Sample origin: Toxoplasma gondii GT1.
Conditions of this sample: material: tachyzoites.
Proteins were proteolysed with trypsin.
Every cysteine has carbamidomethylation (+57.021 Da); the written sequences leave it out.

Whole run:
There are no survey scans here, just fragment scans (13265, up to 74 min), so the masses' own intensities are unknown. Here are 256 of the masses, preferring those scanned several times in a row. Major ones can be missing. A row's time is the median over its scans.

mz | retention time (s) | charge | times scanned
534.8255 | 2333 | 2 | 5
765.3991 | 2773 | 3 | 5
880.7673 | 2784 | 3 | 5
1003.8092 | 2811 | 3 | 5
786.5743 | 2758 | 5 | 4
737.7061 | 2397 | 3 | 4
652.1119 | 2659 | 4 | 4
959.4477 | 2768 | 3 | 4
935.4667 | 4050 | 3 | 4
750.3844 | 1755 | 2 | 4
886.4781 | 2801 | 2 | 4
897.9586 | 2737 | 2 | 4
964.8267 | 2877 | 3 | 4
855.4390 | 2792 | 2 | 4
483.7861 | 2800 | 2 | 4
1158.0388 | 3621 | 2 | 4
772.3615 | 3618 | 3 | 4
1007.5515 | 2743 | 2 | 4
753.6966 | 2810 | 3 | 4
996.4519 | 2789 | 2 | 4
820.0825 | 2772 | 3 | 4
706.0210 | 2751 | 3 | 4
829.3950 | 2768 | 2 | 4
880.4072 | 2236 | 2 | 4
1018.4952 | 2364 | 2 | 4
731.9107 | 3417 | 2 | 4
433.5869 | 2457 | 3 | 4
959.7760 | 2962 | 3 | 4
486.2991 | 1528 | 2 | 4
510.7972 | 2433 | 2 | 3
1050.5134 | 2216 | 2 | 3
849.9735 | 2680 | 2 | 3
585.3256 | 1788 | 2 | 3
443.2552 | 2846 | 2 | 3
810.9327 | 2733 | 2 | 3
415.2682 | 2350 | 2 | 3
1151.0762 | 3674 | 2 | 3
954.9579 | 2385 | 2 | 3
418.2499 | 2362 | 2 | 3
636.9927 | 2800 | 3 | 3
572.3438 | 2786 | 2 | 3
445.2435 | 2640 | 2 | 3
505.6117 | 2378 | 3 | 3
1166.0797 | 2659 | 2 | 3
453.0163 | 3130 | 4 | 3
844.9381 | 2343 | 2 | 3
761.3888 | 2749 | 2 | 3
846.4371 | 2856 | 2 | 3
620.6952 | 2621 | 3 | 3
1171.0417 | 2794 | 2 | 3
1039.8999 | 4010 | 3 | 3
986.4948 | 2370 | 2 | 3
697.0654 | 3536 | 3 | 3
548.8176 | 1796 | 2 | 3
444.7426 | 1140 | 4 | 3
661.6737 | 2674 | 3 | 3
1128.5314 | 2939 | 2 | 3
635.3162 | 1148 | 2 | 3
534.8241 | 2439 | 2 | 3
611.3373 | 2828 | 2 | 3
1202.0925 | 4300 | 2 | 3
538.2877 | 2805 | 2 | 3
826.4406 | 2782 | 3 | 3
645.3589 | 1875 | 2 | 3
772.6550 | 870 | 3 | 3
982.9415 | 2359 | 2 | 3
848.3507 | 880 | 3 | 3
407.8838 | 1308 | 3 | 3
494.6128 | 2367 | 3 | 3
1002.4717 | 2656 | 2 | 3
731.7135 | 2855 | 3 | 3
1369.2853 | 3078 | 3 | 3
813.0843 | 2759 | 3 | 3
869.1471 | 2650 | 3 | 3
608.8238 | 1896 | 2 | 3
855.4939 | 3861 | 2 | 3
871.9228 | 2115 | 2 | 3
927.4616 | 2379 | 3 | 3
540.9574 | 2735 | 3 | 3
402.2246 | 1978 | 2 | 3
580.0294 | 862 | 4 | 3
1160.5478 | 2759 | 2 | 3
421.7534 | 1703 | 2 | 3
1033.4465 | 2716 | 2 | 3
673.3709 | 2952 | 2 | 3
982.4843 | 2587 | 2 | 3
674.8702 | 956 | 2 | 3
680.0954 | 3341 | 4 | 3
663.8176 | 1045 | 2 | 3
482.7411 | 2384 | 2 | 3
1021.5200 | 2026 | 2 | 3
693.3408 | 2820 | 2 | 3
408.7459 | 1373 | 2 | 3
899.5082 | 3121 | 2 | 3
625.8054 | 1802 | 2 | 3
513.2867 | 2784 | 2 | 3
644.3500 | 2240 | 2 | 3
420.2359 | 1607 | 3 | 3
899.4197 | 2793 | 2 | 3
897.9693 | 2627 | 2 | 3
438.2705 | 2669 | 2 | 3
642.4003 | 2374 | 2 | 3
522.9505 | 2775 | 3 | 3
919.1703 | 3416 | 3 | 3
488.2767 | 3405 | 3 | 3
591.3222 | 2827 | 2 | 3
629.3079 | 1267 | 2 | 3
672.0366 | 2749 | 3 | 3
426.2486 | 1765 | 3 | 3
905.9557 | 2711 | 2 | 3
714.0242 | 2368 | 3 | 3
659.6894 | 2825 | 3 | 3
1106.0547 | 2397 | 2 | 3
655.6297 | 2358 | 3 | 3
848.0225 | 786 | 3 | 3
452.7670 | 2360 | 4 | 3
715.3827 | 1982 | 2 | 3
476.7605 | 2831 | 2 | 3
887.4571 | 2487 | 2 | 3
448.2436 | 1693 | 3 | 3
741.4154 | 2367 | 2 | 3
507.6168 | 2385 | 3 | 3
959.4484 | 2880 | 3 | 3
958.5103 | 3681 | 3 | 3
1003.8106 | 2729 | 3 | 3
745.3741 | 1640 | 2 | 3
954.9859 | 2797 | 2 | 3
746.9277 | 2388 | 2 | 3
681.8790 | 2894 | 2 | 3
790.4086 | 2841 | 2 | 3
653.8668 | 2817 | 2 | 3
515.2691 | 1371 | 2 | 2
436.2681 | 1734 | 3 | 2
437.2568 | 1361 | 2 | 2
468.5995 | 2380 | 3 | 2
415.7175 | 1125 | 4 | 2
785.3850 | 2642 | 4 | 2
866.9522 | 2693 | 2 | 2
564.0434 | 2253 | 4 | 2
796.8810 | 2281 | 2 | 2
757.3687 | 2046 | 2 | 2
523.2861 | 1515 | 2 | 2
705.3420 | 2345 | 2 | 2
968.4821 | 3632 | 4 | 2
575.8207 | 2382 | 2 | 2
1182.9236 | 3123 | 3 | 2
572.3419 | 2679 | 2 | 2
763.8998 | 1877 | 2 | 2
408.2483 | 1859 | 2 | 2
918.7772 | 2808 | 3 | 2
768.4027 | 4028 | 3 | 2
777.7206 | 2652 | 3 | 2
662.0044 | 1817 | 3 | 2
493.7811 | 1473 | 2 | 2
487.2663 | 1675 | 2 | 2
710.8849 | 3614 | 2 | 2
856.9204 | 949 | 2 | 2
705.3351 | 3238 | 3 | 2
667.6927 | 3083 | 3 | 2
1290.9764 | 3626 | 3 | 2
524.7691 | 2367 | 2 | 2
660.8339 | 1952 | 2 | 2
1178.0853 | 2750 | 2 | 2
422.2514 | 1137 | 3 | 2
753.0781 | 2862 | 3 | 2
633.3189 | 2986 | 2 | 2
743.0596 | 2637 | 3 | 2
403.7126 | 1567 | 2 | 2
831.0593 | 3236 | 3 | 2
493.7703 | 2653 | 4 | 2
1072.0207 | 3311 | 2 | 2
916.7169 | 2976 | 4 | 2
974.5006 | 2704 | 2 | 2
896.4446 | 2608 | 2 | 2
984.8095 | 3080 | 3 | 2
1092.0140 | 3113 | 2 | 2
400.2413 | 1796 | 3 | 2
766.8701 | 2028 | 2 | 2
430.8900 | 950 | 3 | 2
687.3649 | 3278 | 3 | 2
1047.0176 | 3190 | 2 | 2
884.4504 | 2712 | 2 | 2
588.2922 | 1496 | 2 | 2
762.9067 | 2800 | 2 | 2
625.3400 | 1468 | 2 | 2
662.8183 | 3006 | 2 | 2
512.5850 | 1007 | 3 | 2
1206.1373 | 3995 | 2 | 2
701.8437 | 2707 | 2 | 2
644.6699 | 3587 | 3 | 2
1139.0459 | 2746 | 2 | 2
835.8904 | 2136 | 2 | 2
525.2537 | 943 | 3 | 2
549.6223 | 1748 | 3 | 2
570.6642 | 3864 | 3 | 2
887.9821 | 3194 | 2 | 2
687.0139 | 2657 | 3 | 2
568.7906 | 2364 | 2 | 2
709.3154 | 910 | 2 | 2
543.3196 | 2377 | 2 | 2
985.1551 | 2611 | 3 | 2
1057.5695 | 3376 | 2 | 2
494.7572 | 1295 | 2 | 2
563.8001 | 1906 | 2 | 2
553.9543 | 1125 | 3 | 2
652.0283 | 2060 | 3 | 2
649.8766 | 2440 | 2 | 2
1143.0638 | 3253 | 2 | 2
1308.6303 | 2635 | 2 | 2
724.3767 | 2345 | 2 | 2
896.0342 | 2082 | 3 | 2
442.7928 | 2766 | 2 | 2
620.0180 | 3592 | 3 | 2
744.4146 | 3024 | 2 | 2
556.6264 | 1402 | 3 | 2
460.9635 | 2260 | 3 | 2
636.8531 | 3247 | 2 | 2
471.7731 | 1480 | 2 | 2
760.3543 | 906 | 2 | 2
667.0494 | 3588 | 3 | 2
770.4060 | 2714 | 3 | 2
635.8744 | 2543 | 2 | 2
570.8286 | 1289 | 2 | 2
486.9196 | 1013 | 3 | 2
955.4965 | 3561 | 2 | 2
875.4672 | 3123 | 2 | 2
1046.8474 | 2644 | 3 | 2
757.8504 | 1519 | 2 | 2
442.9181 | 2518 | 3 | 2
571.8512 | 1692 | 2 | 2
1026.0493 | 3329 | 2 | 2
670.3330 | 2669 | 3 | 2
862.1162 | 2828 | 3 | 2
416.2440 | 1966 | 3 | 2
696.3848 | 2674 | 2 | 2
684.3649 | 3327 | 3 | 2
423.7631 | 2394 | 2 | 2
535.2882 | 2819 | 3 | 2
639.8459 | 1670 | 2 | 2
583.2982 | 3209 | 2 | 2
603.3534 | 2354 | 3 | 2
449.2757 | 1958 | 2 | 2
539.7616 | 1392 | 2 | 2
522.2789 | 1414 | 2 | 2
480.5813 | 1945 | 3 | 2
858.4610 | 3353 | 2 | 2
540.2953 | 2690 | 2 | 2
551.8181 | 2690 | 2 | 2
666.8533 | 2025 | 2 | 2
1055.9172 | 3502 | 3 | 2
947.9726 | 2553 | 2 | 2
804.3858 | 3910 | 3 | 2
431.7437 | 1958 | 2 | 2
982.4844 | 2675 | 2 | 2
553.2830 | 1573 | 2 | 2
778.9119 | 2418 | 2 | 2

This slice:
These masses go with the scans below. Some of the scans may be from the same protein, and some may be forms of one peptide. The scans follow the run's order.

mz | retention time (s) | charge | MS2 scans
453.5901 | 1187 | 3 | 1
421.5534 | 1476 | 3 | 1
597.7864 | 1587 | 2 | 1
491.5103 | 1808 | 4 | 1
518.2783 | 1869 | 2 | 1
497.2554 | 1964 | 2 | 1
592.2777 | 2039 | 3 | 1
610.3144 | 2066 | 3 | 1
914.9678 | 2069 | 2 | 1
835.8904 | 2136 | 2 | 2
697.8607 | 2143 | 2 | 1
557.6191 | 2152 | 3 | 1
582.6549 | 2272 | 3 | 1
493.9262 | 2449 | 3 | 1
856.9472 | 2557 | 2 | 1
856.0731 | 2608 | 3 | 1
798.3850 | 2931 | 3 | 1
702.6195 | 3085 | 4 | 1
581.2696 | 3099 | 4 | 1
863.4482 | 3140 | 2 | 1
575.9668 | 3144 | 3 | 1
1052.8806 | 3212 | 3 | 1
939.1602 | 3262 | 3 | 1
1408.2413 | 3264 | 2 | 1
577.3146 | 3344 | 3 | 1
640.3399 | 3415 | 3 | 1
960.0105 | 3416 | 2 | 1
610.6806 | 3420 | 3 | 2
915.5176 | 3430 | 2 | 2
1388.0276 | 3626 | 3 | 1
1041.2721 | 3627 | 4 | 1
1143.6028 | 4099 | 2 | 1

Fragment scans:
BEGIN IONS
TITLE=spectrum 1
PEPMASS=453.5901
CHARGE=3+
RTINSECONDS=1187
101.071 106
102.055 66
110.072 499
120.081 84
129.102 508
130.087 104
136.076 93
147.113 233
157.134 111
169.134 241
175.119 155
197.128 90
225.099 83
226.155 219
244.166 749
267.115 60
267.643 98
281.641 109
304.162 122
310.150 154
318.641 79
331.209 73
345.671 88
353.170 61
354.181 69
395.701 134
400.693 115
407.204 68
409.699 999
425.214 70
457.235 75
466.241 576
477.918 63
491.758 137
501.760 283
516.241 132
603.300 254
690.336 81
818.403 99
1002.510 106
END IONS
Fragment assignments:
| m/z | ion |
|---|---|
| 147.113 | y1 |
| 244.166 | y2 |
| 225.099 | b2 |
| 425.214 | b4 |
| 281.641 | b5++ |
| 310.150 | b6++ |
| 690.336 | b7 |
| 345.671 | b7++ |
| 409.699 | b8++ |
| 466.241 | b9++ |
| 1002.510 | b10 |
| 501.760 | b10++ |
| 129.102 | y1-H2O |
| 130.087 | y1-NH3 |
| 226.155 | y2-H2O |
| 407.204 | b4-H2O |
| 400.693 | b8-H2O++ |
| 457.235 | b9-H2O++ |
| 101.071 | immonium Q |
| 110.072 | immonium H |
Proposed sequence: HSISHGAQLAIPK
Posterior probability: 99%
Also possible: none
Protein: Translation initiation factor eIF2B subunit gamma (TGGT1_216260, S7W0K0)

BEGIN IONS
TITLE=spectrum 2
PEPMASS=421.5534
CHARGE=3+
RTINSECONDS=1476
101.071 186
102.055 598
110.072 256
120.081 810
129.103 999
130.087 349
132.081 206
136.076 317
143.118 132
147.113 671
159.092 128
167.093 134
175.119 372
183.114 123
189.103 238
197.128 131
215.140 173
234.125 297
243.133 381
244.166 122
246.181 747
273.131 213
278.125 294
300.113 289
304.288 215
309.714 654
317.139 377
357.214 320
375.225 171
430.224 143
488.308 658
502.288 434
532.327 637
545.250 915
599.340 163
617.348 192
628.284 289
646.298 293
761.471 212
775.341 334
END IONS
Fragment assignments:
| m/z | ion |
|---|---|
| 147.113 | y1 |
| 246.181 | y2 |
| 375.225 | y3 |
| 488.308 | y4 |
| 617.348 | y5 |
| 317.139 | b2 |
| 430.224 | b3 |
| 545.250 | b4 |
| 273.131 | b4++ |
| 646.298 | b5 |
| 775.341 | b6 |
| 129.103 | y1-H2O |
| 130.087 | y1-NH3 |
| 357.214 | y3-H2O |
| 599.340 | y5-H2O |
| 300.113 | b2-NH3 |
| 628.284 | b5-H2O |
| 215.140 | int(EL-CO) |
| 243.133 | int(EL) |
| 102.055 | immonium E |
Proposed sequence: CRIDTELEVK
Posterior probability: 99%
Also possible: none
Protein: aconitate hydratase (TGGT1_226730, S7UWQ3)

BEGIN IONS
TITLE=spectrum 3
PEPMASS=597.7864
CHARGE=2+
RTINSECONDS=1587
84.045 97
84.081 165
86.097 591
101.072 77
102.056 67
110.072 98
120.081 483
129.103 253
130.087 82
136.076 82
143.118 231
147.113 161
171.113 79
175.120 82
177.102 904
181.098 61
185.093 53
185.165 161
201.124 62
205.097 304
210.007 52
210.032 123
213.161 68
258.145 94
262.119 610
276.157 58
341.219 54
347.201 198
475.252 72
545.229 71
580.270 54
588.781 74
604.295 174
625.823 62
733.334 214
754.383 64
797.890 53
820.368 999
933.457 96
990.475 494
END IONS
Fragment assignments:
| m/z | ion |
|---|---|
| 147.113 | y1 |
| 276.157 | y2 |
| 475.252 | y4 |
| 604.295 | y5 |
| 733.334 | y6 |
| 820.368 | y7 |
| 933.457 | y8 |
| 990.475 | y9 |
| 205.097 | b2 |
| 262.119 | b3 |
| 129.103 | y1-H2O |
| 130.087 | y1-NH3 |
| 258.145 | y2-H2O |
| 177.102 | a2 |
| 588.781 | prec-H2O++ |
| 143.118 | int(GL-CO) |
| 171.113 | int(GL) |
| 201.124 | int(LS) |
| 84.045 | immonium E-H2O |
| 84.081 | immonium K-NH3 |
| 86.097 | immonium L/I |
| 101.072 | immonium Q |
| 102.056 | immonium E |
| 120.081 | immonium F |
Proposed sequence: GFGLSEEQAEK
Posterior probability: 99%
Also possible: none
Protein: aconitate hydratase (TGGT1_226730, S7UWQ3)

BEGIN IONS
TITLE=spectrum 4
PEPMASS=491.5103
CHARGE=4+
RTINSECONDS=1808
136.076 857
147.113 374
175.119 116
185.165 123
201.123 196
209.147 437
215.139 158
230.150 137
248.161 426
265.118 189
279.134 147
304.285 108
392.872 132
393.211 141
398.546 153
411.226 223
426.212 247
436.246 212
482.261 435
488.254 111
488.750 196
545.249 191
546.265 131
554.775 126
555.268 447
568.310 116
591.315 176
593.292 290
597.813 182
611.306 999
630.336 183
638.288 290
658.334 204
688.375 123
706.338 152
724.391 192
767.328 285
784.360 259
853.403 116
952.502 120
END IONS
Fragment assignments:
| m/z | ion |
|---|---|
| 147.113 | y1 |
| 248.161 | y2 |
| 411.226 | y3 |
| 482.261 | y4 |
| 611.306 | y5 |
| 724.391 | y6 |
| 952.502 | y8 |
| 784.360 | b7 |
| 230.150 | y2-H2O |
| 393.211 | y3-H2O |
| 593.292 | y5-H2O |
| 426.212 | b4-NH3 |
| 638.288 | b6-NH3 |
| 767.328 | b7-NH3 |
| 554.775 | b10-H2O++ |
| 555.268 | b10-NH3++ |
| 265.118 | int(YT) |
| 136.076 | immonium Y |
Proposed sequence: QTGRPDEKVDLIEAYTK
Posterior probability: 99%
Also possible: none
Protein: aconitate hydratase (TGGT1_226730, S7UWQ3)

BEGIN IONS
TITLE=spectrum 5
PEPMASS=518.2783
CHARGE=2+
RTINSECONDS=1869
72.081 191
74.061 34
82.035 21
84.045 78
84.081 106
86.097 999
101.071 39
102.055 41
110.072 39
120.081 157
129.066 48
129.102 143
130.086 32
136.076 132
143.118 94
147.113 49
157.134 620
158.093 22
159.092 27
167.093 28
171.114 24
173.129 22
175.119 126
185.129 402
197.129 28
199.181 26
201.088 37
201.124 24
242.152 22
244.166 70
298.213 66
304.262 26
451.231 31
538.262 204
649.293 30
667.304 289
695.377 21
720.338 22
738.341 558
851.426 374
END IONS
Fragment assignments:
| m/z | ion |
|---|---|
| 175.119 | y1 |
| 451.231 | y3 |
| 538.262 | y4 |
| 667.304 | y5 |
| 738.341 | y6 |
| 851.426 | y7 |
| 185.129 | b2 |
| 298.213 | b3 |
| 158.093 | y1-NH3 |
| 649.293 | y5-H2O |
| 720.338 | y6-H2O |
| 157.134 | a2 |
| 201.088 | int(AE) |
| 84.045 | immonium E-H2O |
| 86.097 | immonium L/I |
| 102.055 | immonium E |
| 120.081 | immonium F |
Proposed sequence: AIIAESFER
Posterior probability: 99%
Also possible: none
Protein: aconitate hydratase (TGGT1_226730, S7UWQ3)

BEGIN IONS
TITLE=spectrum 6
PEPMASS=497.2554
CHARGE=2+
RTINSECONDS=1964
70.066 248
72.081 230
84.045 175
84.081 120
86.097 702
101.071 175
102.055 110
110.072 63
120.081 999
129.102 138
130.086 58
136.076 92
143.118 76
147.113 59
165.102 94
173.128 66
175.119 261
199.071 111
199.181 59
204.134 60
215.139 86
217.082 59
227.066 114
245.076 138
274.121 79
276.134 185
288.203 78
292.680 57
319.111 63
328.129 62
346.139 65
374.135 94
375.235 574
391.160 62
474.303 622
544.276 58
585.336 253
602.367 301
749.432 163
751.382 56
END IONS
Fragment assignments:
| m/z | ion |
|---|---|
| 175.119 | y1 |
| 288.203 | y2 |
| 375.235 | y3 |
| 474.303 | y4 |
| 602.367 | y5 |
| 749.432 | y6 |
| 245.076 | b2 |
| 585.336 | y5-NH3 |
| 292.680 | y5-H2O++ |
| 227.066 | b2-H2O |
| 374.135 | b3-H2O |
| 102.055 | a1 |
| 217.082 | a2 |
| 276.134 | int(FQ) |
| 391.160 | int(DFQ) |
| 72.081 | immonium V |
| 84.045 | immonium E-H2O |
| 86.097 | immonium L/I |
| 101.071 | immonium Q |
| 120.081 | immonium F |
Proposed sequence: EDFQVSLR
Posterior probability: 99%
Also possible: none
Protein: aconitate hydratase (TGGT1_226730, S7UWQ3)

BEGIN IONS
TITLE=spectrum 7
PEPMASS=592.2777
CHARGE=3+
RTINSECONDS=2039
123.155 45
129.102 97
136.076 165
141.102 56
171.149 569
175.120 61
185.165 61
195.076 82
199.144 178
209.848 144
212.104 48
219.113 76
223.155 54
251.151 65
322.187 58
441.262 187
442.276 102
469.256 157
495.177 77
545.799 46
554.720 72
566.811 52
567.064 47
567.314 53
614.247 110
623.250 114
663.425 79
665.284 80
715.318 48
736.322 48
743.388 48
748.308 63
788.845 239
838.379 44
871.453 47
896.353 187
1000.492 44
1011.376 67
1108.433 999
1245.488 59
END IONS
Fragment assignments:
| m/z | ion |
|---|---|
| 175.120 | y1 |
| 495.177 | y3 |
| 665.284 | y5 |
| 736.322 | y6 |
| 896.353 | y7 |
| 1011.376 | y8 |
| 1108.433 | y9 |
| 554.720 | y9++ |
| 1245.488 | y10 |
| 623.250 | y10++ |
| 788.845 | y13++ |
| 838.379 | y14++ |
| 199.144 | b2 |
| 614.247 | y10-H2O++ |
| 171.149 | a2 |
| 219.113 | int(FA) |
| 223.155 | int(LH-CO) |
| 251.151 | int(LH) |
| 322.187 | int(ALH) |
| 469.256 | int(FALH) |
Proposed sequence: VVFALHPDCAGICCR
Posterior probability: 99%
Also possible: none
Protein: Translation initiation factor eIF2B subunit gamma (TGGT1_216260, S7W0K0)

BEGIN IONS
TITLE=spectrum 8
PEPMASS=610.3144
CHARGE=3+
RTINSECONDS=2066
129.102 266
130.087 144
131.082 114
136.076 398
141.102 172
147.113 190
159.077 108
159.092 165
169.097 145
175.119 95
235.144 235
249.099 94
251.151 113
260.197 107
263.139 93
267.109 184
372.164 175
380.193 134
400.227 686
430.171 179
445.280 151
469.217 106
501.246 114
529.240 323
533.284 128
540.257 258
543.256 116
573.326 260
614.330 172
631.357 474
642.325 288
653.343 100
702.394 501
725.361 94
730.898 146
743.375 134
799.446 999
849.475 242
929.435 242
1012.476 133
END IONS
Fragment assignments:
| m/z | ion |
|---|---|
| 147.113 | y1 |
| 260.197 | y2 |
| 445.280 | y4 |
| 631.357 | y5 |
| 702.394 | y6 |
| 799.446 | y7 |
| 400.227 | y7++ |
| 263.139 | b2 |
| 529.240 | b4 |
| 642.325 | b5 |
| 743.375 | b6 |
| 929.435 | b8 |
| 129.102 | y1-H2O |
| 130.087 | y1-NH3 |
| 614.330 | y5-NH3 |
| 725.361 | b6-H2O |
| 1012.476 | b9-H2O |
| 235.144 | a2 |
| 501.246 | a4 |
| 131.082 | int(GT-CO) |
| 141.102 | int(PA-CO) |
| 159.077 | int(GT) |
| 169.097 | int(PA) |
| 249.099 | int(EH-H2O) |
| 251.151 | int(HI) |
| 267.109 | int(EH) |
| 372.164 | int(AWN) |
| 380.193 | int(EHI) |
| 430.171 | int(YEH) |
| 469.217 | int(PAWN) |
| 540.257 | int(PAWNA) |
| 543.256 | int(YEHI) |
| 653.343 | int(PAWNAL) |
| 136.076 | immonium Y |
| 159.092 | immonium W |
Proposed sequence: VYEHITEGTPAWNALK
Posterior probability: 99%
Also possible: none
Protein: aconitate hydratase (TGGT1_226730, S7UWQ3)

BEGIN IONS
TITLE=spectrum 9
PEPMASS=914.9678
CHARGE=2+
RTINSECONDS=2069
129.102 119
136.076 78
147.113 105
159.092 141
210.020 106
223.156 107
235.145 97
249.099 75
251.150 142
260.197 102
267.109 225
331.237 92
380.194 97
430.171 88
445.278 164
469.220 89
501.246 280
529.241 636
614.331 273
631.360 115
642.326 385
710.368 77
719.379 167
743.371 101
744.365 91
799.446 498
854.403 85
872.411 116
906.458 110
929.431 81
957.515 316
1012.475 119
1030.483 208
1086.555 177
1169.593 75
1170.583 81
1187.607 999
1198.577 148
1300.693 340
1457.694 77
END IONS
The same neutral mass as scan 8, at another charge and at about the same time. Shared peaks include scan 8's b5, b6, b8, y1, y2, y4, y5 and y7.
Fragment assignments:
| m/z | ion |
|---|---|
| 147.113 | y1 |
| 260.197 | y2 |
| 331.237 | y3 |
| 445.278 | y4 |
| 631.360 | y5 |
| 799.446 | y7 |
| 957.515 | y9 |
| 1086.555 | y10 |
| 1187.607 | y11 |
| 1300.693 | y12 |
| 719.379 | y13++ |
| 529.241 | b4 |
| 642.326 | b5 |
| 743.371 | b6 |
| 872.411 | b7 |
| 929.431 | b8 |
| 1030.483 | b9 |
| 1198.577 | b11 |
| 129.102 | y1-H2O |
| 614.331 | y5-NH3 |
| 1169.593 | y11-H2O |
| 1170.583 | y11-NH3 |
| 710.368 | y13-H2O++ |
| 854.403 | b7-H2O |
| 1012.475 | b9-H2O |
| 235.145 | a2 |
| 501.246 | a4 |
| 906.458 | prec-NH3++ |
| 223.156 | int(HI-CO) |
| 249.099 | int(EH-H2O) |
| 251.150 | int(HI) |
| 267.109 | int(EH) |
| 380.194 | int(EHI) |
| 430.171 | int(YEH) |
| 469.220 | int(PAWN) |
| 136.076 | immonium Y |
| 159.092 | immonium W |
Proposed sequence: VYEHITEGTPAWNALK
Posterior probability: 99%
Also possible: none
Protein: aconitate hydratase (TGGT1_226730, S7UWQ3)

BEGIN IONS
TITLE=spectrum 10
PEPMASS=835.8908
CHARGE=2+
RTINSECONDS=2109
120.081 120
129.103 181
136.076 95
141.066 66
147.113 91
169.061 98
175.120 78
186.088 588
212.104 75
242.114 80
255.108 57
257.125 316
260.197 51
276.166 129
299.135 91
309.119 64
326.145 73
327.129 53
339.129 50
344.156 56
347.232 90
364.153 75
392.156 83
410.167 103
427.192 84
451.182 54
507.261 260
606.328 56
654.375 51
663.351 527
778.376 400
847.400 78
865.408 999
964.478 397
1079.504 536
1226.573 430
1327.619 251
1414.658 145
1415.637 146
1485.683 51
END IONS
Fragment assignments: nothing assigned
Proposed sequence: no confident match

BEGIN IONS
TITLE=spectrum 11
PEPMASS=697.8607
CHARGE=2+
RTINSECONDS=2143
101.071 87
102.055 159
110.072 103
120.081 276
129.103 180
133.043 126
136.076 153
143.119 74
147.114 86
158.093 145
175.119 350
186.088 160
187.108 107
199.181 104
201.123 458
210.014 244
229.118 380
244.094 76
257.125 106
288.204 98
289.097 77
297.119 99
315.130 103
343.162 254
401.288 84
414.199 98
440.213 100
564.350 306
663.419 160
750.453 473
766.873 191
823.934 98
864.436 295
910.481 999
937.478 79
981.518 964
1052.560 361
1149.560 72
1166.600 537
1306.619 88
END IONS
Fragment assignments:
| m/z | ion |
|---|---|
| 175.119 | y1 |
| 288.204 | y2 |
| 401.288 | y3 |
| 564.350 | y4 |
| 663.419 | y5 |
| 750.453 | y6 |
| 910.481 | y7 |
| 981.518 | y8 |
| 1052.560 | y9 |
| 1166.600 | y10 |
| 229.118 | b2 |
| 343.162 | b3 |
| 414.199 | b4 |
| 158.093 | y1-NH3 |
| 201.123 | a2 |
| 186.088 | int(NA) |
| 187.108 | int(SV) |
| 244.094 | int(EN) |
| 257.125 | int(NAA) |
| 297.119 | int(ENA-H2O) |
| 315.130 | int(ENA) |
| 102.055 | immonium E |
| 133.043 | immonium C(cam) |
| 136.076 | immonium Y |
Proposed sequence: VENAACSVYLLR
Posterior probability: 99%
Also possible: none
Protein: Translation initiation factor eIF2B subunit gamma (TGGT1_216260, S7W0K0)

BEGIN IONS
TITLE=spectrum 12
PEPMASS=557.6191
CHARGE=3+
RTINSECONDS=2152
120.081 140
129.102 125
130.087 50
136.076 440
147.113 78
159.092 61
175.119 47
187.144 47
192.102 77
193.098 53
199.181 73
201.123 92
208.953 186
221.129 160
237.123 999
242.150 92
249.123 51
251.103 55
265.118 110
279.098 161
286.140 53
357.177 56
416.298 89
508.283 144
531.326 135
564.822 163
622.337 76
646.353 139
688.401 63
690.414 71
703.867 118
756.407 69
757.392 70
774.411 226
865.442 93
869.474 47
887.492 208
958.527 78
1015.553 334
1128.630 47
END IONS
Fragment assignments:
| m/z | ion |
|---|---|
| 147.113 | y1 |
| 416.298 | y3 |
| 531.326 | y4 |
| 646.353 | y5 |
| 774.411 | y6 |
| 887.492 | y7 |
| 958.527 | y8 |
| 1015.553 | y9 |
| 508.283 | y9++ |
| 1128.630 | y10 |
| 564.822 | y10++ |
| 622.337 | y11++ |
| 703.867 | y12++ |
| 265.118 | b2 |
| 129.102 | y1-H2O |
| 130.087 | y1-NH3 |
| 756.407 | y6-H2O |
| 757.392 | y6-NH3 |
| 237.123 | a2 |
| 242.150 | int(LQ) |
| 251.103 | int(YD-CO) |
| 279.098 | int(YD) |
| 286.140 | int(DIG) |
| 357.177 | int(LQD) |
| 136.076 | immonium Y |
Proposed sequence: TYYDIGALQDDRLK
Posterior probability: 99%
Also possible: none
Protein: aconitate hydratase (TGGT1_226730, S7UWQ3)

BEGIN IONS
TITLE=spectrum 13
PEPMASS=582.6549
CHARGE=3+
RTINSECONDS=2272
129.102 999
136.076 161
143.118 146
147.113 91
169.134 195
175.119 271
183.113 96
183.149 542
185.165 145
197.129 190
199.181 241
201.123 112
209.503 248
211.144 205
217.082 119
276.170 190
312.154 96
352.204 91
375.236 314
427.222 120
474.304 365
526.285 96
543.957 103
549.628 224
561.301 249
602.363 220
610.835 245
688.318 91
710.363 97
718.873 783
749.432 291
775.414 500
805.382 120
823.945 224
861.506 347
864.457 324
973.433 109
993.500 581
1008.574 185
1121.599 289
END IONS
Compared with scan 6, the neutral mass is about 752.45 Da heavier. Shared peaks include scan 6's y1, y3, y4, y5 and y6.
Fragment assignments:
| m/z | ion |
|---|---|
| 175.119 | y1 |
| 375.236 | y3 |
| 474.304 | y4 |
| 602.363 | y5 |
| 749.432 | y6 |
| 864.457 | y7 |
| 993.500 | y8 |
| 1121.599 | y9 |
| 561.301 | y9++ |
| 610.835 | y10++ |
| 718.873 | y12++ |
| 775.414 | y13++ |
| 823.945 | y14++ |
| 549.628 | y14+++ |
| 197.129 | b2 |
| 526.285 | b5 |
| 710.363 | y12-NH3++ |
| 169.134 | a2 |
| 183.113 | int(LS-H2O) |
| 183.149 | int(PL-CO) |
| 201.123 | int(LS) |
| 211.144 | int(PL) |
| 217.082 | int(SE) |
| 427.222 | int(PLSE) |
Proposed sequence: VPLSEVKEDFQVSLR
Posterior probability: 99%
Also possible: none
Protein: aconitate hydratase (TGGT1_226730, S7UWQ3)

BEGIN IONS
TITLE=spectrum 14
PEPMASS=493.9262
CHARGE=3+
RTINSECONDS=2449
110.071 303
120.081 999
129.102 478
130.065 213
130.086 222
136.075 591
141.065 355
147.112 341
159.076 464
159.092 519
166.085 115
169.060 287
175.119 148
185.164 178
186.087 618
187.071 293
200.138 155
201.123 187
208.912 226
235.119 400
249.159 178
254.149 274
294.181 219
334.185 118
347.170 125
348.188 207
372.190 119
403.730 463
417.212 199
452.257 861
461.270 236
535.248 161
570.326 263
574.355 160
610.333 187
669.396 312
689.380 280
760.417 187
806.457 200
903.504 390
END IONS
Fragment assignments:
| m/z | ion |
|---|---|
| 147.112 | y1 |
| 294.181 | y2 |
| 570.326 | y4 |
| 669.396 | y5 |
| 806.457 | y6 |
| 403.730 | y6++ |
| 903.504 | y7 |
| 452.257 | y7++ |
| 186.087 | b2 |
| 129.102 | y1-H2O |
| 130.086 | y1-NH3 |
| 169.060 | b2-NH3 |
| 235.119 | int(PH) |
| 334.185 | int(PHV) |
| 610.333 | int(PHVYL) |
| 110.071 | immonium H |
| 120.081 | immonium F |
| 136.075 | immonium Y |
Proposed sequence: ANLYDPHVYLFK
Posterior probability: 99%
Also possible: none
Protein: Translation initiation factor eIF2B subunit gamma (TGGT1_216260, S7W0K0)

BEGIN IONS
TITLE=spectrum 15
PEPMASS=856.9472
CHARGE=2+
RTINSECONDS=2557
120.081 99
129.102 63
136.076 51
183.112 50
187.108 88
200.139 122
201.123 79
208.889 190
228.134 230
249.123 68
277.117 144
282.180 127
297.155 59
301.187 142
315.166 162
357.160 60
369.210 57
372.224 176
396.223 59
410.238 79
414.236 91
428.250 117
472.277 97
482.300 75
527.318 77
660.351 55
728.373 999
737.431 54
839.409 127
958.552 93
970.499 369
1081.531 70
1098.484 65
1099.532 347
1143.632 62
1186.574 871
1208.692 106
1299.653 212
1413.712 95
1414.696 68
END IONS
Fragment assignments:
| m/z | ion |
|---|---|
| 301.187 | y3 |
| 372.224 | y4 |
| 728.373 | y7 |
| 970.499 | y9 |
| 1099.532 | y10 |
| 1186.574 | y11 |
| 1299.653 | y12 |
| 1413.712 | y13 |
| 187.108 | b2 |
| 414.236 | b4 |
| 527.318 | b5 |
| 129.102 | y1-H2O |
| 839.409 | y8-H2O |
| 1081.531 | y10-H2O |
| 282.180 | b3-H2O |
| 396.223 | b4-H2O |
| 183.112 | int(SL-H2O) |
| 200.139 | int(LN-CO) |
| 201.123 | int(SL) |
| 228.134 | int(LN) |
| 297.155 | int(SLN-H2O) |
| 315.166 | int(SLN) |
| 357.160 | int(PCV) |
| 428.250 | int(SLNL) |
Proposed sequence: VSLNLSELEPCVAGPK
Posterior probability: 99%
Also possible: none
Protein: aconitate hydratase (TGGT1_226730, S7UWQ3)

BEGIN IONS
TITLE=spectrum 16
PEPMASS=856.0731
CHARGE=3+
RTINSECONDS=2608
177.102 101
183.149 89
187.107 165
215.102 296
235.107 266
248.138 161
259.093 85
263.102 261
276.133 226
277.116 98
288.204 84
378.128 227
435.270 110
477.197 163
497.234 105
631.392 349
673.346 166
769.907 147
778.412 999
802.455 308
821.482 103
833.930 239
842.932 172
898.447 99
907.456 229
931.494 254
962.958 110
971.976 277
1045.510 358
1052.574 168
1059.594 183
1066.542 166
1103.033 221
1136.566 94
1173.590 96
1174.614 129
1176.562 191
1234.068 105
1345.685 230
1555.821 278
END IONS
Fragment assignments:
| m/z | ion |
|---|---|
| 288.204 | y2 |
| 435.270 | y3 |
| 631.392 | y5 |
| 802.455 | y7 |
| 931.494 | y8 |
| 1059.594 | y9 |
| 1174.614 | y10 |
| 1345.685 | y12 |
| 673.346 | y12++ |
| 1555.821 | y14 |
| 778.412 | y14++ |
| 842.932 | y15++ |
| 907.456 | y16++ |
| 971.976 | y17++ |
| 1045.510 | y18++ |
| 1103.033 | y19++ |
| 1176.562 | y20++ |
| 1234.068 | y21++ |
| 215.102 | b2 |
| 477.197 | b4 |
| 769.907 | y14-NH3++ |
| 833.930 | y15-H2O++ |
| 898.447 | y16-H2O++ |
| 187.107 | a2 |
| 235.107 | int(DF-CO) |
| 259.093 | int(EE) |
| 263.102 | int(DF) |
| 277.116 | int(FE) |
| 378.128 | int(DFD) |
| 497.234 | int(PLGND) |
Proposed sequence: VDFDFEEEPLGNDKEGNPVFLR
Posterior probability: 99%
Also possible: none
Protein: aconitate hydratase (TGGT1_226730, S7UWQ3)

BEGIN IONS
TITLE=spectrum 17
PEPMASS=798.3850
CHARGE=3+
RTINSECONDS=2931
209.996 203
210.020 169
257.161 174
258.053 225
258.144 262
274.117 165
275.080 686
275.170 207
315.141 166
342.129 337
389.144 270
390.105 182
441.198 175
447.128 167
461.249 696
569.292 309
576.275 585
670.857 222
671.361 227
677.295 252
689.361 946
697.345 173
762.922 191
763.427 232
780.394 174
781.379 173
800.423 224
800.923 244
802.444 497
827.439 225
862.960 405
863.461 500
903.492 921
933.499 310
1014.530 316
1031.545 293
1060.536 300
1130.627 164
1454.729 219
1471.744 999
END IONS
Fragment assignments:
| m/z | ion |
|---|---|
| 275.170 | y2 |
| 461.249 | y3 |
| 576.275 | y4 |
| 689.361 | y5 |
| 802.444 | y6 |
| 903.492 | y7 |
| 1031.545 | y8 |
| 1130.627 | y9 |
| 1471.744 | y12 |
| 800.423 | y13++ |
| 275.080 | b2 |
| 390.105 | b3 |
| 447.128 | b4 |
| 257.161 | y2-H2O |
| 258.144 | y2-NH3 |
| 1014.530 | y8-NH3 |
| 1454.729 | y12-NH3 |
| 258.053 | b2-NH3 |
| 315.141 | int(WQ) |
| 342.129 | int(PED) |
| 441.198 | int(PEDV) |
| 800.923 | y13++ iso1 |
Proposed sequence: NCDGFSIKPEDVQTILDWQK
Posterior probability: 99%
Also possible: none
Protein: aconitate hydratase (TGGT1_226730, S7UWQ3)

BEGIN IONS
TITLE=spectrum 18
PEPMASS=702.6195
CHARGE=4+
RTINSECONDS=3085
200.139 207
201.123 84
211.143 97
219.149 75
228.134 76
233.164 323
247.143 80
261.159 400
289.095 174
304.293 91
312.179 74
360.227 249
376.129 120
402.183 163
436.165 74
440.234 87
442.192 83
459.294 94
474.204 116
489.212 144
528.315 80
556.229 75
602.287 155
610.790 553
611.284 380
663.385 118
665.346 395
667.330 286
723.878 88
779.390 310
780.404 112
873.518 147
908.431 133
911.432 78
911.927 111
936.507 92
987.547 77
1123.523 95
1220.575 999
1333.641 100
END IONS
Fragment assignments:
| m/z | ion |
|---|---|
| 312.179 | y2 |
| 440.234 | y3 |
| 665.346 | y5 |
| 779.390 | y6 |
| 908.431 | y7 |
| 1123.523 | y9 |
| 1220.575 | y10 |
| 610.790 | y10++ |
| 1333.641 | y11 |
| 667.330 | y11++ |
| 723.878 | y12++ |
| 911.432 | y15++ |
| 261.159 | b2 |
| 360.227 | b3 |
| 459.294 | b4 |
| 663.385 | b6 |
| 873.518 | b8 |
| 233.164 | a2 |
| 201.123 | int(LS) |
| 211.143 | int(PI) |
| 219.149 | int(FV-CO) |
| 247.143 | int(FV) |
| 289.095 | int(CQ) |
| 376.129 | int(SCQ) |
| 442.192 | int(PSQE) |
| 489.212 | int(LSCQ) |
| 911.927 | y15++ iso1 |
Proposed sequence: IFVVFGPILSCQLLPSQENPQQHR
Posterior probability: 99%
Also possible: none
Protein: RNA recognition motif-containing protein (TGGT1_202770, A0A125YTZ9)

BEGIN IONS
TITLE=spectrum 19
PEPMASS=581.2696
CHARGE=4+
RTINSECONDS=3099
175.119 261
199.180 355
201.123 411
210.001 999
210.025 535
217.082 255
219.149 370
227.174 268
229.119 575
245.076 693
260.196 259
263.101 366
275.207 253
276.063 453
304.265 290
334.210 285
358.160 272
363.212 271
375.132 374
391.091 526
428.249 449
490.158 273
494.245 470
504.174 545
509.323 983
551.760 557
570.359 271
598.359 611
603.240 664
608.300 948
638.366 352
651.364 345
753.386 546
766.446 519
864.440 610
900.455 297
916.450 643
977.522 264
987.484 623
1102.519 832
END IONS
Fragment assignments:
| m/z | ion |
|---|---|
| 275.207 | y2 |
| 509.323 | y4 |
| 638.366 | y5 |
| 753.386 | y6 |
| 900.455 | y7 |
| 987.484 | y8 |
| 494.245 | y8++ |
| 1102.519 | y9 |
| 551.760 | y9++ |
| 608.300 | y10++ |
| 229.119 | b2 |
| 504.174 | b4 |
| 603.240 | b5 |
| 201.123 | a2 |
| 199.180 | int(LL-CO) |
| 217.082 | int(DE-CO) |
| 227.174 | int(LL) |
| 245.076 | int(DE) |
| 263.101 | int(FD) |
| 276.063 | int(DC) |
| 358.160 | int(DEL) |
| 363.212 | int(PHK) |
| 375.132 | int(CDV) |
| 391.091 | int(DCD) |
| 490.158 | int(DCDV) |
Proposed sequence: LDCDVFDELLDSFDEPHKK
Posterior probability: 99%
Also possible: none
Protein: Translation initiation factor eIF2B subunit gamma (TGGT1_216260, S7W0K0)

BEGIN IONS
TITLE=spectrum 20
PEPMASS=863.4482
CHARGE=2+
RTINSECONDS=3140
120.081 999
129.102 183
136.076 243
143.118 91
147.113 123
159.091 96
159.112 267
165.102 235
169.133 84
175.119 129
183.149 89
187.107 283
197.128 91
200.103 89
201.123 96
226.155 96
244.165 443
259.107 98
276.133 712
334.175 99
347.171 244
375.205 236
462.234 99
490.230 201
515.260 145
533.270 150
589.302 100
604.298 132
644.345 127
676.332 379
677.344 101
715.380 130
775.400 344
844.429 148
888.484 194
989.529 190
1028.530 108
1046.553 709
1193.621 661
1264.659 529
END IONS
Fragment assignments:
| m/z | ion |
|---|---|
| 147.113 | y1 |
| 244.165 | y2 |
| 375.205 | y3 |
| 490.230 | y4 |
| 589.302 | y5 |
| 676.332 | y6 |
| 775.400 | y7 |
| 888.484 | y8 |
| 989.529 | y9 |
| 1046.553 | y10 |
| 1193.621 | y11 |
| 1264.659 | y12 |
| 187.107 | b2 |
| 334.175 | b3 |
| 462.234 | b4 |
| 533.270 | b5 |
| 129.102 | y1-H2O |
| 226.155 | y2-H2O |
| 515.260 | b5-H2O |
| 159.112 | a2 |
| 200.103 | int(QA) |
| 276.133 | int(FQ) |
| 347.171 | int(FQA) |
| 120.081 | immonium F |
Proposed sequence: SVFQAFGTIVSVDMPK
Posterior probability: 99%
Also possible: none
Protein: RNA recognition motif-containing protein (TGGT1_202770, A0A125YTZ9)

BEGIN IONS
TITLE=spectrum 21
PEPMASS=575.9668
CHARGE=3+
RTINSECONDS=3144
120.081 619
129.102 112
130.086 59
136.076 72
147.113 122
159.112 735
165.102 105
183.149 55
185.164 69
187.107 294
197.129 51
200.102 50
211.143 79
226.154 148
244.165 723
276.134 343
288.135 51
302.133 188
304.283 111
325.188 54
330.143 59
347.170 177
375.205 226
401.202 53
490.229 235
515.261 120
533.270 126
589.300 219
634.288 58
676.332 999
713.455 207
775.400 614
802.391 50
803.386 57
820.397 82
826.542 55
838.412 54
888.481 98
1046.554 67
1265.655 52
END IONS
The same neutral mass as scan 20, at another charge and at about the same time. The peaks in common include that scan's y2, y3, y4, y5, y6, y7, y8 and y10.
Fragment assignments:
| m/z | ion |
|---|---|
| 147.113 | y1 |
| 244.165 | y2 |
| 375.205 | y3 |
| 490.229 | y4 |
| 589.300 | y5 |
| 676.332 | y6 |
| 775.400 | y7 |
| 888.481 | y8 |
| 1046.554 | y10 |
| 187.107 | b2 |
| 533.270 | b5 |
| 838.412 | b8 |
| 129.102 | y1-H2O |
| 130.086 | y1-NH3 |
| 226.154 | y2-H2O |
| 515.261 | b5-H2O |
| 820.397 | b8-H2O |
| 159.112 | a2 |
| 200.102 | int(QA) |
| 276.134 | int(FQ) |
| 302.133 | int(SVD) |
| 347.170 | int(FQA) |
| 401.202 | int(VSVD) |
| 120.081 | immonium F |
Proposed sequence: SVFQAFGTIVSVDMPK
Posterior probability: 99%
Also possible: none
Protein: RNA recognition motif-containing protein (TGGT1_202770, A0A125YTZ9)

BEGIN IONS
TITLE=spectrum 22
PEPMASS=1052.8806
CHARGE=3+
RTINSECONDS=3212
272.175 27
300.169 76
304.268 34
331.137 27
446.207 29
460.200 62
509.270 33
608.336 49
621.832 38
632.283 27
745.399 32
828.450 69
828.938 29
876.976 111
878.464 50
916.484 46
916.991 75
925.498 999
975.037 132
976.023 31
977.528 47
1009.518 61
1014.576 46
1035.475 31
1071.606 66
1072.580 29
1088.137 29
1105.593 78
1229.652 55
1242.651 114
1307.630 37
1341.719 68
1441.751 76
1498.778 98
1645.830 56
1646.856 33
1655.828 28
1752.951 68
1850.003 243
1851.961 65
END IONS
Fragment assignments:
| m/z | ion |
|---|---|
| 878.464 | y7 |
| 977.528 | y8 |
| 1105.593 | y9 |
| 1242.651 | y10 |
| 621.832 | y10++ |
| 1341.719 | y11 |
| 828.450 | y15++ |
| 1752.951 | y16 |
| 876.976 | y16++ |
| 1850.003 | y17 |
| 925.498 | y17++ |
| 975.037 | y18++ |
| 1088.137 | y20++ |
| 331.137 | b3 |
| 1307.630 | b12 |
| 1645.830 | b16 |
| 916.484 | y17-H2O++ |
| 916.991 | y17-NH3++ |
| 632.283 | b6-H2O |
| 446.207 | int(SNML) |
| 509.270 | int(PPGSGI) |
Proposed sequence: WGSTAFSNMLIVPPGSGIVHQVNLEYLAR
Posterior probability: 90%
Also possible: none
Protein: aconitate hydratase (TGGT1_226730, S7UWQ3)

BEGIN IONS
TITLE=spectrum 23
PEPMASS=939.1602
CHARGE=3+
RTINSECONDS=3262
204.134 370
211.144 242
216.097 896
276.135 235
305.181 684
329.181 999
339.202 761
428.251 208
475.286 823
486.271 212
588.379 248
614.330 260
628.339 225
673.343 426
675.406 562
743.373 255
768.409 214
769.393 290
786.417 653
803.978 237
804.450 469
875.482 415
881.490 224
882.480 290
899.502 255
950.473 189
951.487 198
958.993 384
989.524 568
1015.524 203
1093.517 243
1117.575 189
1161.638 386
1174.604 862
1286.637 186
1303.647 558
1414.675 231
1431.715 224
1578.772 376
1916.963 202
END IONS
Fragment assignments:
| m/z | ion |
|---|---|
| 204.134 | y2 |
| 305.181 | y3 |
| 475.286 | y5 |
| 675.406 | y7 |
| 804.450 | y8 |
| 875.482 | y9 |
| 989.524 | y10 |
| 1117.575 | y11 |
| 1174.604 | y12 |
| 1303.647 | y13 |
| 1431.715 | y14 |
| 1578.772 | y15 |
| 1916.963 | y18 |
| 958.993 | y18++ |
| 1015.524 | y19++ |
| 216.097 | b2 |
| 329.181 | b3 |
| 428.251 | b4 |
| 786.417 | b8 |
| 899.502 | b9 |
| 1414.675 | y14-NH3 |
| 950.473 | y18-NH3++ |
| 768.409 | b8-H2O |
| 769.393 | b8-NH3 |
| 881.490 | b9-H2O |
| 882.480 | b9-NH3 |
| 211.144 | int(LP) |
| 276.135 | int(QF) |
| 339.202 | int(PLQ) |
| 486.271 | int(PLQF) |
| 614.330 | int(PLQFQ) |
| 743.373 | int(PLQFQE) |
Proposed sequence: TNLVGMGILPLQFQEGQNAESLGLTGK
Posterior probability: 99%
Also possible: none
Protein: aconitate hydratase (TGGT1_226730, S7UWQ3)

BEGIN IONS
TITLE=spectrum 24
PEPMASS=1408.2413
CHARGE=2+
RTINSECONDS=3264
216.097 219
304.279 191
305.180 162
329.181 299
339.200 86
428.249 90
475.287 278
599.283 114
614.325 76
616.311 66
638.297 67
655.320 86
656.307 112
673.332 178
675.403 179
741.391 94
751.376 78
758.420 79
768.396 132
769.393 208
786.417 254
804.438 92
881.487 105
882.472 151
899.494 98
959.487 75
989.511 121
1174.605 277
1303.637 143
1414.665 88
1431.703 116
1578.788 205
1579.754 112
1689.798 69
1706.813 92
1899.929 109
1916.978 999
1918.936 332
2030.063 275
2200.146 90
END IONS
Same neutral mass as scan 23, in a different charge state and at about the same time. The peaks in common include scan 23's y7, y8, y10, y12, y13, y14, y15 and y18.
Fragment assignments:
| m/z | ion |
|---|---|
| 305.180 | y3 |
| 475.287 | y5 |
| 675.403 | y7 |
| 804.438 | y8 |
| 989.511 | y10 |
| 1174.605 | y12 |
| 1303.637 | y13 |
| 1431.703 | y14 |
| 1578.788 | y15 |
| 1706.813 | y16 |
| 1916.978 | y18 |
| 2030.063 | y19 |
| 2200.146 | y21 |
| 216.097 | b2 |
| 329.181 | b3 |
| 428.249 | b4 |
| 616.311 | b6 |
| 673.332 | b7 |
| 786.417 | b8 |
| 899.494 | b9 |
| 1414.665 | y14-NH3 |
| 1689.798 | y16-NH3 |
| 1899.929 | y18-NH3 |
| 599.283 | b6-NH3 |
| 655.320 | b7-H2O |
| 656.307 | b7-NH3 |
| 768.396 | b8-H2O |
| 769.393 | b8-NH3 |
| 881.487 | b9-H2O |
| 882.472 | b9-NH3 |
| 758.420 | a8 |
| 339.200 | int(PLQ) |
| 614.325 | int(PLQFQ) |
Proposed sequence: TNLVGMGILPLQFQEGQNAESLGLTGK
Posterior probability: 99%
Also possible: none
Protein: aconitate hydratase (TGGT1_226730, S7UWQ3)

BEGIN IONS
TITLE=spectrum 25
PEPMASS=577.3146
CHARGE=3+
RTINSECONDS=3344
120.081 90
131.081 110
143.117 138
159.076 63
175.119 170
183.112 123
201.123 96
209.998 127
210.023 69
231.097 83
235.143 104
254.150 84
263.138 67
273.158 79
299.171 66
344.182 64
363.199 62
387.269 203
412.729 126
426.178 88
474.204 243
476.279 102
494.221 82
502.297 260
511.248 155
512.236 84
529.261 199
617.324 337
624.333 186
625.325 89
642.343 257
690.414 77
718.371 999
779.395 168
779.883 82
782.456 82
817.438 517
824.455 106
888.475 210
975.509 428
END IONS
Fragment assignments:
| m/z | ion |
|---|---|
| 175.119 | y1 |
| 387.269 | y3 |
| 502.297 | y4 |
| 617.324 | y5 |
| 718.371 | y6 |
| 817.438 | y7 |
| 888.475 | y8 |
| 975.509 | y9 |
| 299.171 | b3 |
| 529.261 | b5 |
| 642.343 | b6 |
| 511.248 | b5-H2O |
| 512.236 | b5-NH3 |
| 624.333 | b6-H2O |
| 824.455 | b8-H2O |
| 131.081 | int(SA-CO) |
| 159.076 | int(SA) |
| 183.112 | int(VT-H2O) |
| 201.123 | int(VT) |
| 231.097 | int(TE) |
| 344.182 | int(TEI) |
Proposed sequence: QAVTEILSAVTDDVLR
Posterior probability: 99%
Also possible: none
Protein: RING-type E3 ubiquitin transferase (TGGT1_261450, S7UYJ7)

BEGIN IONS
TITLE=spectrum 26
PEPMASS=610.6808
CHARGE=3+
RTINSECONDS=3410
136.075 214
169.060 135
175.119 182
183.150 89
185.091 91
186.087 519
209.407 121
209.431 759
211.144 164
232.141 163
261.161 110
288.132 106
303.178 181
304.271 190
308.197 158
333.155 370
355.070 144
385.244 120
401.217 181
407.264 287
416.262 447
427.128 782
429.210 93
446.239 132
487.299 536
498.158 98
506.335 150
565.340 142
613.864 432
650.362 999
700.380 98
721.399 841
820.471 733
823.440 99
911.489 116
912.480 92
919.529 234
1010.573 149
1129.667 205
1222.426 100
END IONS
Fragment assignments:
| m/z | ion |
|---|---|
| 175.119 | y1 |
| 232.141 | y2 |
| 303.178 | y3 |
| 416.262 | y4 |
| 487.299 | y5 |
| 650.362 | y6 |
| 721.399 | y7 |
| 820.471 | y8 |
| 919.529 | y9 |
| 1129.667 | y11 |
| 565.340 | y11++ |
| 613.864 | y12++ |
| 186.087 | b2 |
| 333.155 | b3 |
| 446.239 | b4 |
| 911.489 | b9 |
| 1010.573 | b10 |
| 169.060 | b2-NH3 |
| 429.210 | b4-NH3 |
| 183.150 | int(PL-CO) |
| 185.091 | int(SP) |
| 211.144 | int(PL) |
| 261.161 | int(FL) |
| 308.197 | int(PPL) |
| 407.264 | int(PPLV) |
| 506.335 | int(PPLVV) |
| 136.075 | immonium Y |
Proposed sequence: ANFLASPPLVVAYALAGR
Posterior probability: 99%
Also possible: none
Protein: aconitate hydratase (TGGT1_226730, S7UWQ3)

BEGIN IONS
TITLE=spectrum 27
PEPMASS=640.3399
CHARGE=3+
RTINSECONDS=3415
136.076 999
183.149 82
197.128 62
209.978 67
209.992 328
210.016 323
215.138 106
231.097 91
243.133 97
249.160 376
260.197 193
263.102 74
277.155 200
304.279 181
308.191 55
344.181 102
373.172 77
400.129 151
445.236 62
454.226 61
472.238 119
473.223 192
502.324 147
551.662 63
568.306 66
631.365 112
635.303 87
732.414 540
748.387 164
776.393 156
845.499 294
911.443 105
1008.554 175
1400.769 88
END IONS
Fragment assignments:
| m/z | ion |
|---|---|
| 260.197 | y2 |
| 502.324 | y4 |
| 631.365 | y5 |
| 732.414 | y6 |
| 845.499 | y7 |
| 1008.554 | y8 |
| 277.155 | b2 |
| 748.387 | b7 |
| 911.443 | b8 |
| 249.160 | a2 |
| 197.128 | int(LT-H2O) |
| 215.138 | int(LT) |
| 231.097 | int(TE) |
| 243.133 | int(EL) |
| 344.181 | int(LTE) |
| 373.172 | int(GSLD) |
| 473.223 | int(TELE) |
| 136.076 | immonium Y |
Proposed sequence: IYVGSLDYYLTELEIK
Posterior probability: 99%
Also possible: none
Protein: RNA recognition motif-containing protein (TGGT1_202770, A0A125YTZ9)

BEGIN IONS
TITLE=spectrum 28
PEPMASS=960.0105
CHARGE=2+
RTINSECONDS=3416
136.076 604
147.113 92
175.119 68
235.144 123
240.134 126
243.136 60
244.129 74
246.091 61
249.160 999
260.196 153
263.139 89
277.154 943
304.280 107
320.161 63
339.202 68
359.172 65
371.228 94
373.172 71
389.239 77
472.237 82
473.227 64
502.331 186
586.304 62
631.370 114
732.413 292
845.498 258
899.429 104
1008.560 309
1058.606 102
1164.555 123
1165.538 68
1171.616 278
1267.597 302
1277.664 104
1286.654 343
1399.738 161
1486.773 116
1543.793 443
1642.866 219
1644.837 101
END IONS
Same neutral mass as scan 27, in a different charge state and at about the same time. The peaks in common include scan 27's b2, y2, y4, y5, y6, y7 and y8.
Fragment assignments:
| m/z | ion |
|---|---|
| 147.113 | y1 |
| 260.196 | y2 |
| 389.239 | y3 |
| 502.331 | y4 |
| 631.370 | y5 |
| 732.413 | y6 |
| 845.498 | y7 |
| 1008.560 | y8 |
| 1171.616 | y9 |
| 1286.654 | y10 |
| 1399.738 | y11 |
| 1486.773 | y12 |
| 1543.793 | y13 |
| 1642.866 | y14 |
| 277.154 | b2 |
| 371.228 | y3-H2O |
| 249.160 | a2 |
| 235.144 | int(YV-CO) |
| 243.136 | int(EL) |
| 244.129 | int(VGS) |
| 263.139 | int(YV) |
| 320.161 | int(YVG) |
| 373.172 | int(GSLD) |
| 473.227 | int(TELE) |
| 136.076 | immonium Y |
Proposed sequence: IYVGSLDYYLTELEIK
Posterior probability: 99%
Also possible: none
Protein: RNA recognition motif-containing protein (TGGT1_202770, A0A125YTZ9)

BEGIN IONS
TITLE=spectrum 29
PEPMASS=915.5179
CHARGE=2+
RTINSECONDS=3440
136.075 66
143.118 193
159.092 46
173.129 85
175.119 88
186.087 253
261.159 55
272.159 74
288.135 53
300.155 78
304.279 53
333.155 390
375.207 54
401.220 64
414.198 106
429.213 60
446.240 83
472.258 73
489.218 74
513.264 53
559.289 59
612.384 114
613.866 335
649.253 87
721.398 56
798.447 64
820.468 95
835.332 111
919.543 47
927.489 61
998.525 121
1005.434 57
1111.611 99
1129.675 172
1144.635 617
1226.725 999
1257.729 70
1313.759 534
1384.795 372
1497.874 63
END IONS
The same neutral mass as scan 26, at another charge. Recurring here: that scan's b3, b4, y1, y7, y8, y9, y11 and y12++.
Fragment assignments:
| m/z | ion |
|---|---|
| 175.119 | y1 |
| 721.398 | y7 |
| 820.468 | y8 |
| 919.543 | y9 |
| 1129.675 | y11 |
| 1226.725 | y12 |
| 613.866 | y12++ |
| 1313.759 | y13 |
| 1384.795 | y14 |
| 1497.874 | y15 |
| 186.087 | b2 |
| 333.155 | b3 |
| 446.240 | b4 |
| 429.213 | b4-NH3 |
| 261.159 | int(FL) |
| 272.159 | int(LAS) |
| 136.075 | immonium Y |
Proposed sequence: ANFLASPPLVVAYALAGR
Posterior probability: 99%
Also possible: none
Protein: aconitate hydratase (TGGT1_226730, S7UWQ3)

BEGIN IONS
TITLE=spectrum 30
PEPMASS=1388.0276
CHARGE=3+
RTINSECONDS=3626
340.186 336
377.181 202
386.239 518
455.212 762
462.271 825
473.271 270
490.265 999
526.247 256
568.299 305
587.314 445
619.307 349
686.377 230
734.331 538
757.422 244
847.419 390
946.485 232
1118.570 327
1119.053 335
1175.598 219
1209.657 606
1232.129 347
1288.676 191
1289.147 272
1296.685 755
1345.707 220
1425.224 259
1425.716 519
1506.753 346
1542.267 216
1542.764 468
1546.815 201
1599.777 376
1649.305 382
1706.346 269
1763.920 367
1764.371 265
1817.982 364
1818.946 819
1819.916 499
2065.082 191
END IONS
Fragment assignments:
| m/z | ion |
|---|---|
| 386.239 | y4 |
| 473.271 | y5 |
| 587.314 | y6 |
| 686.377 | y7 |
| 757.422 | y8 |
| 1209.657 | y13 |
| 1296.685 | y14 |
| 1546.815 | y16 |
| 1118.570 | y23++ |
| 1232.129 | y25++ |
| 1288.676 | y26++ |
| 1425.224 | y28++ |
| 1506.753 | y29++ |
| 1542.267 | y30++ |
| 1599.777 | y31++ |
| 1649.305 | y32++ |
| 377.181 | b4-H2O |
| 490.265 | b5-H2O |
| 619.307 | b6-H2O |
| 734.331 | b7-H2O |
| 847.419 | b8-H2O |
| 946.485 | b9-H2O |
| 340.186 | int(PIE) |
| 455.212 | int(PIED) |
| 568.299 | int(PIEDI) |
| 1425.716 | y28++ iso1 |
| 1542.764 | y30++ iso1 |
Proposed sequence: EPAPIEDIVDAYCLLNLGDSITTDHISPAGNIAVNSPAAK
Posterior probability: 90%
Also possible: none
Protein: aconitate hydratase (TGGT1_226730, S7UWQ3)

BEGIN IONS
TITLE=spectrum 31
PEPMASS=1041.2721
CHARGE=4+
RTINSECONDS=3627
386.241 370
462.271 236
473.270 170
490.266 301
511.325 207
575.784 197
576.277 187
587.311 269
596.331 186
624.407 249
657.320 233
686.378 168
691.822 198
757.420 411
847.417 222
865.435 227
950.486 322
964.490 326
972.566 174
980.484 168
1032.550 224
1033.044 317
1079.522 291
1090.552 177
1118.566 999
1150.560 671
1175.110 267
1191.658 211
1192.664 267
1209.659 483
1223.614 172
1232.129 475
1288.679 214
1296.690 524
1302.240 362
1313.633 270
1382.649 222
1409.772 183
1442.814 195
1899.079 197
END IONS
Same neutral mass as scan 30, in a different charge state and at about the same time. Shared peaks include scan 30's y6, y7, y8, y13, y14, y23++, y25++ and y26++.
Fragment assignments:
| m/z | ion |
|---|---|
| 386.241 | y4 |
| 473.270 | y5 |
| 587.311 | y6 |
| 686.378 | y7 |
| 757.420 | y8 |
| 1209.659 | y13 |
| 1296.690 | y14 |
| 1409.772 | y15 |
| 1032.550 | y21++ |
| 1118.566 | y23++ |
| 1175.110 | y24++ |
| 1232.129 | y25++ |
| 1288.679 | y26++ |
| 950.486 | y28+++ |
| 865.435 | b8 |
| 964.490 | b9 |
| 1079.522 | b10 |
| 1150.560 | b11 |
| 1313.633 | b12 |
| 1191.658 | y13-H2O |
| 596.331 | y13-H2O++ |
| 1223.614 | y25-NH3++ |
| 490.266 | b5-H2O |
| 847.417 | b8-H2O |
| 1033.044 | y21++ iso1 |
| 1192.664 | y13-H2O iso1 |
Proposed sequence: EPAPIEDIVDAYCLLNLGDSITTDHISPAGNIAVNSPAAK
Posterior probability: 90%
Also possible: none
Protein: aconitate hydratase (TGGT1_226730, S7UWQ3)

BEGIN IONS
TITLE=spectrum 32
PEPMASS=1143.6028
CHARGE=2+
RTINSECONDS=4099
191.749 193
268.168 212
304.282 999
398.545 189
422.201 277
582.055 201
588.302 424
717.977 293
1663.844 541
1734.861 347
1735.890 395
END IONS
Fragment assignments:
| m/z | ion |
|---|---|
| 588.302 | y5 |
| 1663.844 | y14 |
| 1734.861 | y15 |
| 422.201 | b5-NH3 |
| 268.168 | int(PVA) |
Proposed sequence: GNPVAIAFEETETLLLGIQDR
Posterior probability: 60%
Also possible: other [40%]
Protein: Translation initiation factor eIF2B subunit gamma (TGGT1_216260, S7W0K0), if the peptide is right

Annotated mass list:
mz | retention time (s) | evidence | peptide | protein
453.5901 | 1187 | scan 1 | HSISHGAQLAIPK | Translation initiation factor eIF2B subunit gamma (S7W0K0)
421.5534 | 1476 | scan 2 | CRIDTELEVK | aconitate hydratase (S7UWQ3)
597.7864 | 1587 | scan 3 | GFGLSEEQAEK | aconitate hydratase (S7UWQ3)
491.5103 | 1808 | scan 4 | QTGRPDEKVDLIEAYTK | aconitate hydratase (S7UWQ3)
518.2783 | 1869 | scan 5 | AIIAESFER | aconitate hydratase (S7UWQ3)
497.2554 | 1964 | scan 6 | EDFQVSLR | aconitate hydratase (S7UWQ3)
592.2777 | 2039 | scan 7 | VVFALHPDCAGICCR | Translation initiation factor eIF2B subunit gamma (S7W0K0)
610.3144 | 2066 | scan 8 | VYEHITEGTPAWNALK | aconitate hydratase (S7UWQ3)
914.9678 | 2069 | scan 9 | VYEHITEGTPAWNALK | aconitate hydratase (S7UWQ3)
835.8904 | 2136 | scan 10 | unknown | -
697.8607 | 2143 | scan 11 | VENAACSVYLLR | Translation initiation factor eIF2B subunit gamma (S7W0K0)
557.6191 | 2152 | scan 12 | TYYDIGALQDDRLK | aconitate hydratase (S7UWQ3)
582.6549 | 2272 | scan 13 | VPLSEVKEDFQVSLR | aconitate hydratase (S7UWQ3)
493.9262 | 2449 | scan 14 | ANLYDPHVYLFK | Translation initiation factor eIF2B subunit gamma (S7W0K0)
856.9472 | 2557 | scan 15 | VSLNLSELEPCVAGPK | aconitate hydratase (S7UWQ3)
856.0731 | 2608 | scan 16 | VDFDFEEEPLGNDKEGNPVFLR | aconitate hydratase (S7UWQ3)
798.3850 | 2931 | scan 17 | NCDGFSIKPEDVQTILDWQK | aconitate hydratase (S7UWQ3)
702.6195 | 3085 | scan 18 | IFVVFGPILSCQLLPSQENPQQHR | RNA recognition motif-containing protein (A0A125YTZ9)
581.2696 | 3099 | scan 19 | LDCDVFDELLDSFDEPHKK | Translation initiation factor eIF2B subunit gamma (S7W0K0)
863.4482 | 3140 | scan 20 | SVFQAFGTIVSVDMPK | RNA recognition motif-containing protein (A0A125YTZ9)
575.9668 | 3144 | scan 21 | SVFQAFGTIVSVDMPK | RNA recognition motif-containing protein (A0A125YTZ9)
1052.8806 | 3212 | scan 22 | WGSTAFSNMLIVPPGSGIVHQVNLEYLAR | aconitate hydratase (S7UWQ3)
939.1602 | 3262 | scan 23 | TNLVGMGILPLQFQEGQNAESLGLTGK | aconitate hydratase (S7UWQ3)
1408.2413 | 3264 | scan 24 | TNLVGMGILPLQFQEGQNAESLGLTGK | aconitate hydratase (S7UWQ3)
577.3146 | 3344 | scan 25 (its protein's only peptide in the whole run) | QAVTEILSAVTDDVLR | RING-type E3 ubiquitin transferase (S7UYJ7) (rests on one peptide)
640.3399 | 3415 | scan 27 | IYVGSLDYYLTELEIK | RNA recognition motif-containing protein (A0A125YTZ9)
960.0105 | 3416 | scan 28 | IYVGSLDYYLTELEIK | RNA recognition motif-containing protein (A0A125YTZ9)
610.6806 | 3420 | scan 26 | ANFLASPPLVVAYALAGR | aconitate hydratase (S7UWQ3)
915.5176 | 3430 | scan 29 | ANFLASPPLVVAYALAGR | aconitate hydratase (S7UWQ3)
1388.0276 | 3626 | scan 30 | EPAPIEDIVDAYCLLNLGDSITTDHISPAGNIAVNSPAAK | aconitate hydratase (S7UWQ3)
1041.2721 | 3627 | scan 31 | EPAPIEDIVDAYCLLNLGDSITTDHISPAGNIAVNSPAAK | aconitate hydratase (S7UWQ3)
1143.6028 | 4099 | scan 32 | GNPVAIAFEETETLLLGIQDR (uncertain) | Translation initiation factor eIF2B subunit gamma (S7W0K0), if the peptide is right

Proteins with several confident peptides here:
- Scans 1, 7, 11, 14 and 19: 5 peptides of Translation initiation factor eIF2B subunit gamma (TGGT1_216260, S7W0K0). These scans cover residues 173-184, 245-257, 270-281, 325-343 and 372-386 of its 525 residues. Scan 32 may belong here too.
- Scans 2, 3, 4, 5, 6, 8, 9, 12, 13, 15, 16, 17, 22, 23, 24, 26, 29, 30 and 31: 15 peptides of aconitate hydratase (TGGT1_226730, S7UWQ3). These scans cover residues 175-188, 204-223, 314-342, 481-497, 517-532, 538-552, 559-569, 706-745, 770-785, 814-853, 953-961, 965-991 and 1023-1032 of its 1055 residues.
- Scans 18, 20, 21, 27 and 28: 3 peptides of RNA recognition motif-containing protein (TGGT1_202770, A0A125YTZ9). These scans cover residues 77-108 and 268-291 of its 532 residues.